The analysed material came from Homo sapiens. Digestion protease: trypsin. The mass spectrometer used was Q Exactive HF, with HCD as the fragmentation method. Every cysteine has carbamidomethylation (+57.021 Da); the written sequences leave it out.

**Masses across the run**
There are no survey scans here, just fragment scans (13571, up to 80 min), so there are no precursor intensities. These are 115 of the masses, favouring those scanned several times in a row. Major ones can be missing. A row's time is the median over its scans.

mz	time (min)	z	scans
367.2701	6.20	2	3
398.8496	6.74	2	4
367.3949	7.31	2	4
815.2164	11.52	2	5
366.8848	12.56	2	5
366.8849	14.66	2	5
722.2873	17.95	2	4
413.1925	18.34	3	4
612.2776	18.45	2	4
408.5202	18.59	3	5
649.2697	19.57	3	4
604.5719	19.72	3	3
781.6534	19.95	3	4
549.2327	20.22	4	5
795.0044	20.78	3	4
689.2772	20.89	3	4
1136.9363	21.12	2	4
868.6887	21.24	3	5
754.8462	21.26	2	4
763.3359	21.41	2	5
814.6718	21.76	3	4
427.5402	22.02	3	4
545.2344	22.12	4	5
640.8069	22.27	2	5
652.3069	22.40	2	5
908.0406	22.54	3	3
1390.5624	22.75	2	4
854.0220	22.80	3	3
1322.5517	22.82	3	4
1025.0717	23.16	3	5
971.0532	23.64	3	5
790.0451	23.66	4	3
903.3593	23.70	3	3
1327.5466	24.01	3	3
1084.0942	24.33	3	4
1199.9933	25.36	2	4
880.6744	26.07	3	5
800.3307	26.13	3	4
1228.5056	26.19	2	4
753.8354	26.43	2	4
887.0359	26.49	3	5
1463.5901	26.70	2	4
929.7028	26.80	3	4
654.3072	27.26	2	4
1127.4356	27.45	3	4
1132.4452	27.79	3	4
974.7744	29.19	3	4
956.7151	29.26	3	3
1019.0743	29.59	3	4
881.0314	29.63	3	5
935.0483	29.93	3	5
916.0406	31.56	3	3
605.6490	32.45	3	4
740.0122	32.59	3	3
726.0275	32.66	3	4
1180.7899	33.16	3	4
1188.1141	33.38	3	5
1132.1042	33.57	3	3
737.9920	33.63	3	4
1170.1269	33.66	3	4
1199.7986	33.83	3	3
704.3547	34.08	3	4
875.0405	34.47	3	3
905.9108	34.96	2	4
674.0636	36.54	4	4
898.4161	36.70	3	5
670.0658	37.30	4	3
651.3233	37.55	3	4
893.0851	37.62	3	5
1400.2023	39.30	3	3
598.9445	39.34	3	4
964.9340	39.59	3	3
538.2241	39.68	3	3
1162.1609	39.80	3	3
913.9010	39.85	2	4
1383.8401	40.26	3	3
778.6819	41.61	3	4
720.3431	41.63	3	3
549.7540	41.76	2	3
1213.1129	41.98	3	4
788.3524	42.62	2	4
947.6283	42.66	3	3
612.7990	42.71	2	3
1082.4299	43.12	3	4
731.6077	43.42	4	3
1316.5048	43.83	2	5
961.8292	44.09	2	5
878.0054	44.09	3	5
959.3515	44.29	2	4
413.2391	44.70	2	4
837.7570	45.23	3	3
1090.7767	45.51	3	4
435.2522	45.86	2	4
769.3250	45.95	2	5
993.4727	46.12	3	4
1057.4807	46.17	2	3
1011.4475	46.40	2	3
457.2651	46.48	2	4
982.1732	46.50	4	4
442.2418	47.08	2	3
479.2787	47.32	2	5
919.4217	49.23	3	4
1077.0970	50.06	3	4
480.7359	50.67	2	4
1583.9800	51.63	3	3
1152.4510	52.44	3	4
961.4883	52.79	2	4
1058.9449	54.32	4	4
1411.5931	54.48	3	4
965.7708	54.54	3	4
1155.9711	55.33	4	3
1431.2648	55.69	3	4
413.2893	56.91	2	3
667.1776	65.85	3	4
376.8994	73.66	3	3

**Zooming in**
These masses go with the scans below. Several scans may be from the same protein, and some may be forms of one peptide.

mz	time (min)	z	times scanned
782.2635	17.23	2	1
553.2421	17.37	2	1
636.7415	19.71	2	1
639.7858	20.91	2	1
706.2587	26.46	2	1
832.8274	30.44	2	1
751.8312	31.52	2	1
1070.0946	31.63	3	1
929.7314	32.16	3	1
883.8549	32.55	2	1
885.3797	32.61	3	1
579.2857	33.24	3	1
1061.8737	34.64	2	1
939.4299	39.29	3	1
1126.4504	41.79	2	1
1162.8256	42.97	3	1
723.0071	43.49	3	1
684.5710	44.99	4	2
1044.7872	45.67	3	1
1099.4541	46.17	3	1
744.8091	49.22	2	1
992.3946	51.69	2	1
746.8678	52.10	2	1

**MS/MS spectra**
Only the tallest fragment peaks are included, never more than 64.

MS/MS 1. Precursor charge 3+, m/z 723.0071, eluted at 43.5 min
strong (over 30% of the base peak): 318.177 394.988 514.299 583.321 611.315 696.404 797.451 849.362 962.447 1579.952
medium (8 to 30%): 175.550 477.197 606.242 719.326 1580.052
Peak assignments:
* 318.18 = y3
* 477.20 = int PTYD
* 514.30 = y5
* 583.32 = y6-H3PO4
* 606.24 = int PTYDE
* 696.40 = y7-H3PO4
* 719.33 = int PTYDEI
* 797.45 = y8-H3PO4
* 849.36 = b7
* 962.45 = b8
Potential peptides:
- DKPTYDEIFYTLS[+79.9663]PVNGK 0.90
Protein: EH domain-containing protein 1 (EHD1, Q9H4M9)

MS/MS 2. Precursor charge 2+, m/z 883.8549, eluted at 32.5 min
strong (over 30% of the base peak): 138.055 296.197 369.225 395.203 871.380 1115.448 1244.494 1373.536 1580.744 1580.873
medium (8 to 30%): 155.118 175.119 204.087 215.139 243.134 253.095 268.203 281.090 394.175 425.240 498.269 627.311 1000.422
Peak assignments:
* 175.12 = y1
* 215.14 = int LE-CO
* 243.13 = int LE
* 253.10 = a2
* 281.09 = b2
* 296.20 = b3-H3PO4
* 369.23 = y3
* 394.18 = b3
* 425.24 = b4-H3PO4
* 498.27 = y4
* 627.31 = y5
* 871.38 = y7
* 1000.42 = y8
* 1115.45 = y9
* 1244.49 = y10
* 1373.54 = y11
Potential peptides:
- S[+79.9663]ILEEDEEDEEPPR 0.99
Protein: PWWP domain-containing DNA repair factor 3A (PWWP3A, Q2TAK8)

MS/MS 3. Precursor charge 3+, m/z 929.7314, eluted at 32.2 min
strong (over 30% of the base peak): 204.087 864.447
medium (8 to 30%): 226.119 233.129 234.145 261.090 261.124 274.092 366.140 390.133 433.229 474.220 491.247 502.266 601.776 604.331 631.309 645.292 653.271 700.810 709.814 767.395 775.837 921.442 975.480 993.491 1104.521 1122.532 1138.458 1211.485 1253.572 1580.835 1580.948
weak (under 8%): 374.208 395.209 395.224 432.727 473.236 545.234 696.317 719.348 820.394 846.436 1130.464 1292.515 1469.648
Peak assignments:
* 226.12 = int PQ
* 233.13 = int PY-CO
* 234.15 = y2
* 261.09 = int EM
* 261.12 = int PY
* 374.21 = int PYL
* 390.13 = int EME
* 432.73 = y7++
* 473.24 = y4-H2O
* 474.22 = y4-NH3
* 491.25 = y4
* 502.27 = int PYLQ
* 604.33 = y5
* 631.31 = int PYLQE
* 719.35 = b6
* 767.40 = y6
* 820.39 = b7
* 846.44 = y7-H2O
* 864.45 = y7
* 921.44 = b8
* 975.48 = y8-H2O
* 993.49 = y8
* 1104.52 = y9-H2O
* 1122.53 = y9
* 1253.57 = y10
* 1469.65 = y12
Potential peptides:
- LPQQDHTTT[+79.9663]TDSEMEEPYLQESK 0.45
- LPQQDHTTTT[+79.9663]DSEMEEPYLQESK 0.40
- LPQQDHTTTTDS[+79.9663]EMEEPYLQESK 0.10
- LPQQDHTT[+79.9663]TTDSEMEEPYLQESK 0.05
Protein: Polyhomeotic-like protein 2 (PHC2, Q8IXK0)

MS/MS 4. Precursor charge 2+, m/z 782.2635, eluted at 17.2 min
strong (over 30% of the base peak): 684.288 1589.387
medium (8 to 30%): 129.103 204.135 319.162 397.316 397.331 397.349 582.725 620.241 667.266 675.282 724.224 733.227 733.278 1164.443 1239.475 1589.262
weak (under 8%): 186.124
Peak assignments: none made
Potential peptides: no confident match

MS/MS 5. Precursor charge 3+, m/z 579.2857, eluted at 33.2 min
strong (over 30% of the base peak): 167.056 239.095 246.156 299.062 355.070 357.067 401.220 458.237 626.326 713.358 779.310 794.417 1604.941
Peak assignments:
* 246.16 = y2
* 458.24 = y4
* 626.33 = y6
* 713.36 = y7
* 779.31 = b7-H2O
Potential peptides:
- RALSS[+79.9663]DSILSPAPDAR 0.45
- RALS[+79.9663]SDSILSPAPDAR 0.30
- RALSSDS[+79.9663]ILSPAPDAR 0.10
Protein: Mitotic interactor and substrate of PLK1 (MISP, Q8IVT2)

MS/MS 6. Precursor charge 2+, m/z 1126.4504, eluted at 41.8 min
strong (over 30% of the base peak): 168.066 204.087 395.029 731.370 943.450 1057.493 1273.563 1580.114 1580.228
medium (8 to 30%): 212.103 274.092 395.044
Peak assignments:
* 212.10 = int PN
* 731.37 = y7
* 943.45 = y9
* 1057.49 = y10
* 1273.56 = y12
Potential peptides:
- [-17.0265]-QCSS[+79.9663]EPNITDNPDGLEEGAR 0.45
- [-17.0265]-QCS[+79.9663]SEPNITDNPDGLEEGAR 0.15
Protein: Proline-rich protein 5-like (PRR5L, Q6MZQ0), if the peptide is right

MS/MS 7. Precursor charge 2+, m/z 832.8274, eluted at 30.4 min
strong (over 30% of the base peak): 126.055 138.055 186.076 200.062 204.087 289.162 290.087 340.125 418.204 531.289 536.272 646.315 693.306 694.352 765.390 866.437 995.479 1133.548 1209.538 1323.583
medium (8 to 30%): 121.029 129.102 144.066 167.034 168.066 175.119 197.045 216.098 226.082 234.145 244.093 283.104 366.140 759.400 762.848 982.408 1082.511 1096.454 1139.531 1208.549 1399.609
Peak assignments:
* 175.12 = y1
* 216.10 = a2
* 226.08 = b2-H2O
* 244.09 = b2
* 289.16 = y2
* 418.20 = y3
* 531.29 = y4
* 694.35 = y5
* 765.39 = y6
* 866.44 = y7
* 995.48 = y8
* 1082.51 = y9
* 1139.53 = y10
* 1208.55 = y11-H3PO4
* 1323.58 = y12-H3PO4
Potential peptides:
- NEDS[+79.9663]GSETAYLENR 0.99
Protein: Coiled-coil domain-containing protein 14 (CCDC14, Q49A88)

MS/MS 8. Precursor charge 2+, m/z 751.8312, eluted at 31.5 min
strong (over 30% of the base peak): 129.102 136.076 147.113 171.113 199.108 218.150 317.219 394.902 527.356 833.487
Peak assignments:
* 129.10 = y1-H2O
* 147.11 = y1
* 171.11 = a2
* 199.11 = b2
* 218.15 = y2
* 317.22 = y3
* 527.36 = y5
Potential peptides:
- TPTSS[+79.9663]PASS[+79.9663]PLVAK 0.20
- TPTS[+79.9663]S[+79.9663]PASSPLVAK 0.20
- TPTS[+79.9663]SPASS[+79.9663]PLVAK 0.10
- TPTSS[+79.9663]PAS[+79.9663]SPLVAK 0.05
Protein: Ribosomal RNA processing protein 1 homolog B (RRP1B, Q14684), if the peptide is right

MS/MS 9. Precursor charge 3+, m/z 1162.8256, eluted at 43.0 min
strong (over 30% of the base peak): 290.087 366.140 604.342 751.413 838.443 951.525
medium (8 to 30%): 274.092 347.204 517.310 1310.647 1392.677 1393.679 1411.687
Peak assignments: none made
Potential peptides: no confident match

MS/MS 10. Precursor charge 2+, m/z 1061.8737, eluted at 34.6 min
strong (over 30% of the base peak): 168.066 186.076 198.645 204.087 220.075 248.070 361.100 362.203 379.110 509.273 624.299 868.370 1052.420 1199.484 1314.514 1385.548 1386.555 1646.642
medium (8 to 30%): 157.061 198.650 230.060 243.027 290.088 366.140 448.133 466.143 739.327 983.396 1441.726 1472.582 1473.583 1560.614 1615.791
Peak assignments:
* 220.08 = a2
* 230.06 = b2-H2O
* 248.07 = b2
* 361.10 = b3-H2O
* 362.20 = y3
* 379.11 = b3
* 448.13 = b4-H2O
* 466.14 = b4
* 509.27 = y4
* 624.30 = y5
* 739.33 = y6
* 868.37 = y7
* 983.40 = y8
* 1052.42 = y9-H3PO4
* 1199.48 = y10-H3PO4
* 1314.51 = y11-H3PO4
* 1385.55 = y12-H3PO4
* 1386.56 = y12-H3PO4 13C
* 1472.58 = y13-H3PO4
* 1473.58 = y13-H3PO4 13C
* 1646.64 = y15-H3PO4
Potential peptides:
- CSMSSSADFS[+79.9663]DEDDFSQK 0.99
Protein: Isoform 6 of Dystonin (DST, Q03001-11)

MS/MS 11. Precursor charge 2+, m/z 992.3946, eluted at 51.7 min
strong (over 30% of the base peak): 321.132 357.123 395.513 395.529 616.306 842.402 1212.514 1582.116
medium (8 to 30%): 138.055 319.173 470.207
Peak assignments:
* 319.17 = y3
* 357.12 = b3
* 470.21 = b4
* 616.31 = y6
* 842.40 = y8
* 1212.51 = y12-H3PO4
Potential peptides:
- [-17.0265]-QMNLGFGDES[+79.9663]PEPEASGR 0.90
Protein: Rho GTPase-activating protein 23 (ARHGAP23, Q9P227)

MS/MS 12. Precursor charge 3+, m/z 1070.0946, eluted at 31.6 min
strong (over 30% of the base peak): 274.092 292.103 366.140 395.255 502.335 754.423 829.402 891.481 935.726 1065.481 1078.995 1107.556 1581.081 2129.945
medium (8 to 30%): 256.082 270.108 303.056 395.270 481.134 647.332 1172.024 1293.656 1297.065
Peak assignments:
* 270.11 = b3-H2O
* 481.13 = int PS[+79.9663]TD
* 502.34 = y4
* 647.33 = y11++
* 754.42 = y6
* 829.40 = y14++
* 891.48 = y7
* 1079.00 = y19-H3PO4++
* 1107.56 = y9
* 1172.02 = y21-H3PO4++
* 1293.66 = y11
Potential peptides:
- GTEPS[+79.9663]TDGETS[+79.9663]EAESNYSVSEHHDTILR 0.30
- GT[+79.9663]EPSTDGETS[+79.9663]EAESNYSVSEHHDTILR 0.20
- GTEPS[+79.9663]TDGET[+79.9663]SEAESNYSVSEHHDTILR 0.10
- GTEPST[+79.9663]DGETS[+79.9663]EAESNYSVSEHHDTILR 0.10
Protein: Deoxynucleotidyltransferase terminal-interacting protein 2 (DNTTIP2, Q5QJE6), if the peptide is right

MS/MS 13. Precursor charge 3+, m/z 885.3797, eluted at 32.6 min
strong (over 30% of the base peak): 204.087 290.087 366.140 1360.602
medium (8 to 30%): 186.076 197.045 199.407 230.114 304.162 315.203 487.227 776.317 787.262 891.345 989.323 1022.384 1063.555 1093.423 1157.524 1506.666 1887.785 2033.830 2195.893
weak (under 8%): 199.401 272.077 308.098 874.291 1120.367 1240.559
Peak assignments:
* 230.11 = b3
* 304.16 = y2
* 487.23 = y4-H3PO4
* 776.32 = y7-H3PO4
* 787.26 = y6
* 874.29 = y7
* 891.35 = y8-H3PO4
* 989.32 = y8
* 1022.38 = y9-H3PO4
* 1063.56 = b11
* 1093.42 = y10-H3PO4
* 1120.37 = y9
Potential peptides:
- TAGINADGHLINTGQAMDSSDNS[+79.9663]ER 0.85
Protein: Transcription factor Sp3 (SP3, Q02447)

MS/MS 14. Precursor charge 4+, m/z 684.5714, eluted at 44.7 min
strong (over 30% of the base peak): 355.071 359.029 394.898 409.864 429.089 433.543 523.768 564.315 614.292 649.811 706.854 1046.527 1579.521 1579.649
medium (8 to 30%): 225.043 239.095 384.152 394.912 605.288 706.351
Peak assignments:
* 409.86 = y10+++
* 429.09 = b3
* 433.54 = y11+++
* 605.29 = y10-H2O++
* 614.29 = y10++
* 649.81 = y11++
Potential peptides:
- S[+79.9663]M[+15.9949]NKSIHIVVTMAKSLENS[+79.9663]VENK 0.30
- SM[+15.9949]NKS[+79.9663]IHIVVTMAKSLENS[+79.9663]VENK 0.05
- SM[+15.9949]NKSIHIVVTMAKS[+79.9663]LENS[+79.9663]VENK 0.05
- S[+79.9663]M[+15.9949]NKSIHIVVTMAKS[+79.9663]LENSVENK 0.05
Protein: Signaling lymphocytic activation molecule (SLAMF1, Q13291), if the peptide is right

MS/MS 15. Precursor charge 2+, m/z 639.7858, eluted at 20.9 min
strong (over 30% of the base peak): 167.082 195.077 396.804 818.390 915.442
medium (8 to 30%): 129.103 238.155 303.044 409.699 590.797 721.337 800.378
Peak assignments:
* 129.10 = y1-H2O
* 409.70 = y8++
* 590.80 = p-H3PO4++
* 721.34 = y7
* 800.38 = y8-H2O
* 818.39 = y8
* 915.44 = y9
Potential peptides:
- VS[+79.9663]PPPPSDTSSK 0.90
Protein: Zinc finger protein SNAI2 (SNAI2, O43623)

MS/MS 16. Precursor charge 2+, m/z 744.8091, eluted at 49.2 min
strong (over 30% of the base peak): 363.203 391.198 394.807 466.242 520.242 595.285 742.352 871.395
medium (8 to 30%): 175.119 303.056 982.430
Peak assignments:
* 175.12 = y1
* 391.20 = b4-H3PO4
* 466.24 = y3
* 520.24 = b5-H3PO4
* 595.29 = y4
* 742.35 = y5
* 871.40 = y6
* 982.43 = y7-H2O
Potential peptides:
- [-17.0265]-QIS[+79.9663]PEEFEYQR 0.99
Protein: DEP domain-containing protein 1B (DEPDC1B, Q8WUY9)

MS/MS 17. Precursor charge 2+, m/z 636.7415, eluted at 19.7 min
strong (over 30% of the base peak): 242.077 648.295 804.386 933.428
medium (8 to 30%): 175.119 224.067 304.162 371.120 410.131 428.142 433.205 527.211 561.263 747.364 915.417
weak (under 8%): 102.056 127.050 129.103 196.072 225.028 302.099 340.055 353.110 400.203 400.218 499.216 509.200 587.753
Peak assignments:
* 102.06 = Imm-E
* 127.05 = b2-H3PO4
* 175.12 = y1
* 225.03 = b2
* 242.08 = b3-H3PO4
* 302.10 = int GDE
* 304.16 = y2
* 340.06 = b3
* 371.12 = b4-H3PO4
* 428.14 = b5-H3PO4
* 433.21 = y3
* 527.21 = b6-H3PO4
* 561.26 = y4
* 587.75 = p-H3PO4++
* 648.30 = y5
* 747.36 = y6
* 804.39 = y7
* 915.42 = y8-H2O
* 933.43 = y8
Potential peptides:
- S[+79.9663]GDEGVSQEER 0.99
Protein: Isoform 2 of NF-kappa-B inhibitor beta (NFKBIB, Q15653-2)

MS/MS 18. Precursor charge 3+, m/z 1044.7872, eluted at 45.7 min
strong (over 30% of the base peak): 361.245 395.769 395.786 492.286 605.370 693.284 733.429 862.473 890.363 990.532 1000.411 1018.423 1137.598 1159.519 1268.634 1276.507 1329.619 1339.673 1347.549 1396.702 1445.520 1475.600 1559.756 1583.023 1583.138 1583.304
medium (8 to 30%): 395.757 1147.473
Peak assignments:
* 361.25 = y3
* 492.29 = y4
* 605.37 = y5
* 693.28 = b5
* 733.43 = y6
* 862.47 = y7
* 890.36 = b7-H3PO4
* 990.53 = y8
* 1018.42 = b8-H3PO4
* 1137.60 = y9
* 1147.47 = b9-H3PO4
* 1268.63 = y10
* 1276.51 = b10-H3PO4
* 1339.67 = y11
* 1347.55 = b11-H3PO4
* 1396.70 = y12
* 1445.52 = b11
* 1475.60 = b12-H3PO4
* 1559.76 = y13
Potential peptides:
- ERYEDS[+79.9663]QQEEAQYGAMFQEQLMTLK 0.99
Protein: Nuclear mitotic apparatus protein 1 (NUMA1, Q14980)

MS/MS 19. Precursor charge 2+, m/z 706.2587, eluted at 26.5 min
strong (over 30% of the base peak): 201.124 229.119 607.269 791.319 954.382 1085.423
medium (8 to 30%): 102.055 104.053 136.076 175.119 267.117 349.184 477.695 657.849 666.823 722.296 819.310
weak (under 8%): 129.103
Peak assignments:
* 102.06 = Imm-E
* 104.05 = Imm-M
* 136.08 = Imm-Y
* 175.12 = y1
* 201.12 = a2
* 229.12 = b2
* 349.18 = y3
* 477.70 = y8-H3PO4++
* 607.27 = y5
* 722.30 = y6
* 791.32 = y7-H3PO4
* 954.38 = y8-H3PO4
* 1085.42 = y9-H3PO4
Potential peptides:
- VEMYS[+79.9663]DEESSR 0.99
Protein: Zinc finger protein Eos (IKZF4, Q9H2S9)

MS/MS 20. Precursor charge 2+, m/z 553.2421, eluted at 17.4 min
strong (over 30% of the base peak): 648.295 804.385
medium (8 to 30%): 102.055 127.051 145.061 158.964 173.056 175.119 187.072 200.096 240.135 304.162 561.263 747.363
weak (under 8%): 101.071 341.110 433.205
Relative to scan 17, this peptide measures about 167.00 Da lighter. The peaks in common include scan 17's y1, y2, y3, y4, y5, y6 and y7. Moved by the same mass: that scan's b3 to 173.06 (b2 here).
Peak assignments:
* 101.07 = Imm-Q
* 102.06 = Imm-E
* 145.06 = a2
* 173.06 = b2
* 175.12 = y1
* 187.07 = int EG
* 304.16 = y2
* 341.11 = b4-H2O
* 433.21 = y3
* 561.26 = y4
* 648.30 = y5
* 747.36 = y6
* 804.39 = y7
Potential peptides:
- GDEGVSQEER 0.99
Protein: Isoform 2 of NF-kappa-B inhibitor beta (NFKBIB, Q15653-2)

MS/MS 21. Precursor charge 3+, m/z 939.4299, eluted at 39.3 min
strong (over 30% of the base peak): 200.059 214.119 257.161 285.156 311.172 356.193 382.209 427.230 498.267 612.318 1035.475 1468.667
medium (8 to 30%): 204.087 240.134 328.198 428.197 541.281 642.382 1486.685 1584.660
Peak assignments:
* 328.20 = a3
* 356.19 = b3
* 427.23 = b4
* 541.28 = b5
Potential peptides:
- QINANFDLRTSQS[+79.9663]VLAMLAY[+79.9663]NMR 0.25
- QINANFDLRTS[+79.9663]QSVLAMLAY[+79.9663]NMR 0.15
- QINANFDLRT[+79.9663]SQSVLAMLAY[+79.9663]NMR 0.10
- QINANFDLRTS[+79.9663]QS[+79.9663]VLAMLAYNMR 0.05
Protein: Gliomedin (GLDN, Q6ZMI3), if the peptide is right

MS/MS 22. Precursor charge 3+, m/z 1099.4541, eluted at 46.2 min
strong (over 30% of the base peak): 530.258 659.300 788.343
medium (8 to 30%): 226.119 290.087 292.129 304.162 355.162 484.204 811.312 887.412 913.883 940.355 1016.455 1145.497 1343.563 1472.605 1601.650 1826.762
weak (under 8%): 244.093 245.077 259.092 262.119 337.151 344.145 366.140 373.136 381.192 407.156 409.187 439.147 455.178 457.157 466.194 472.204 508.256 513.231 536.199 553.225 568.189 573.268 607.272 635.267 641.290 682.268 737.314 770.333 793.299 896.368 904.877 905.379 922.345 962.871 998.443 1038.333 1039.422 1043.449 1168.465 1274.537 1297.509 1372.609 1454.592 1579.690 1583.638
Peak assignments:
* 226.12 = int PQ
* 244.09 = int QD
* 245.08 = int DE
* 259.09 = int EE
* 262.12 = int FGG
* 292.13 = b2
* 304.16 = y2
* 337.15 = int EPQ-H2O
* 344.15 = int DEV
* 355.16 = int EPQ
* 373.14 = int QDE
* 407.16 = b3
* 409.19 = int FGGF
* 472.20 = int QDEV
* 484.20 = int EPQE
* 513.23 = y4-NH3
* 530.26 = y4
* 536.20 = b4
* 607.27 = a5
* 635.27 = b5
* 641.29 = y5-H2O
* 659.30 = y5
* 770.33 = y6-H2O
* 788.34 = y6
* 887.41 = y7
* 913.88 = y15-H3PO4++
* 962.87 = y15++
* 998.44 = y8-H2O
* 1016.46 = y8
* 1043.45 = b9
* 1145.50 = y9
* 1274.54 = y10
* 1343.56 = y11-H3PO4
* 1372.61 = b12
* 1472.61 = y12-H3PO4
* 1601.65 = y13-H3PO4
* 1826.76 = y15-H3PO4
Potential peptides:
- YQDEVFGGFVTEPQEES[+79.9663]EEEVEEPEER 0.99
Protein: Ras GTPase-activating protein-binding protein 1 (G3BP1, Q13283)

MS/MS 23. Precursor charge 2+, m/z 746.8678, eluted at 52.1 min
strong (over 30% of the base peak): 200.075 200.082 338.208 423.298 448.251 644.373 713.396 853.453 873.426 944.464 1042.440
Peak assignments:
* 338.21 = b3
* 448.25 = y4
* 644.37 = y6
* 713.40 = y7-H3PO4
* 873.43 = y8-H3PO4
* 944.46 = y9-H3PO4
* 1042.44 = y9
Potential peptides:
- [-17.0265]-QILIACS[+79.9663]PVSSVR 0.99
Protein: Deoxynucleotidyltransferase terminal-interacting protein 2 (DNTTIP2, Q5QJE6)

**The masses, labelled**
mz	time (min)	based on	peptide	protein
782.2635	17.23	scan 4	unlabelled	-
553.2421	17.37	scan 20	GDEGVSQEER	NFKBIB
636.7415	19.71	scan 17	S[+79.9663]GDEGVSQEER	NFKBIB
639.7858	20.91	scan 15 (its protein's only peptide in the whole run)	VS[+79.9663]PPPPSDTSSK	SNAI2 (rests on one peptide)
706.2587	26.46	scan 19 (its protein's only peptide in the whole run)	VEMYS[+79.9663]DEESSR	IKZF4 (rests on one peptide)
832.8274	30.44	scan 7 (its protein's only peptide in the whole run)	NEDS[+79.9663]GSETAYLENR	CCDC14 (rests on one peptide)
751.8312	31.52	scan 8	TPTSS[+79.9663]PASS[+79.9663]PLVAK (only a guess)	RRP1B, if the peptide is right
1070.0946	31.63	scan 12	GTEPS[+79.9663]TDGETS[+79.9663]EAESNYSVSEHHDTILR (only a guess)	DNTTIP2, if the peptide is right
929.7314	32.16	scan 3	LPQQDHTTT[+79.9663]TDSEMEEPYLQESK (site uncertain)	PHC2
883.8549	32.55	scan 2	S[+79.9663]ILEEDEEDEEPPR	PWWP3A
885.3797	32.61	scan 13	TAGINADGHLINTGQAMDSSDNS[+79.9663]ER	SP3
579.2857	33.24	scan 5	RALSS[+79.9663]DSILSPAPDAR (site uncertain)	MISP
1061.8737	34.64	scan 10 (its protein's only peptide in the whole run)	CSMSSSADFS[+79.9663]DEDDFSQK	DST (rests on one peptide)
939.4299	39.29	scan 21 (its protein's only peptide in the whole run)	QINANFDLRTSQS[+79.9663]VLAMLAY[+79.9663]NMR (only a guess)	GLDN, if the peptide is right (rests on one peptide)
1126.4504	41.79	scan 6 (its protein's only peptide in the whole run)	[-17.0265]-QCSS[+79.9663]EPNITDNPDGLEEGAR (only a guess)	PRR5L, if the peptide is right (rests on one peptide)
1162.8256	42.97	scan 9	unlabelled	-
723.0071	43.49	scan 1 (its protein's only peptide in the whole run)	DKPTYDEIFYTLS[+79.9663]PVNGK	EHD1 (rests on one peptide)
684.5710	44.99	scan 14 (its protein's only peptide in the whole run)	S[+79.9663]M[+15.9949]NKSIHIVVTMAKSLENS[+79.9663]VENK (only a guess)	SLAMF1, if the peptide is right (rests on one peptide)
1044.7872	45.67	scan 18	ERYEDS[+79.9663]QQEEAQYGAMFQEQLMTLK	NUMA1
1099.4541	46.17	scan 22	YQDEVFGGFVTEPQEES[+79.9663]EEEVEEPEER	G3BP1
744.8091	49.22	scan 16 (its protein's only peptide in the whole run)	[-17.0265]-QIS[+79.9663]PEEFEYQR	DEPDC1B (rests on one peptide)
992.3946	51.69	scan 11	[-17.0265]-QMNLGFGDES[+79.9663]PEPEASGR	ARHGAP23
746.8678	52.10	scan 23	[-17.0265]-QILIACS[+79.9663]PVSSVR	DNTTIP2

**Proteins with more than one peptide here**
- Scans 17 and 20: 2 peptides of Isoform 2 of NF-kappa-B inhibitor beta (NFKBIB, Q15653-2). These scans cover residues 319-329 of its 338 residues.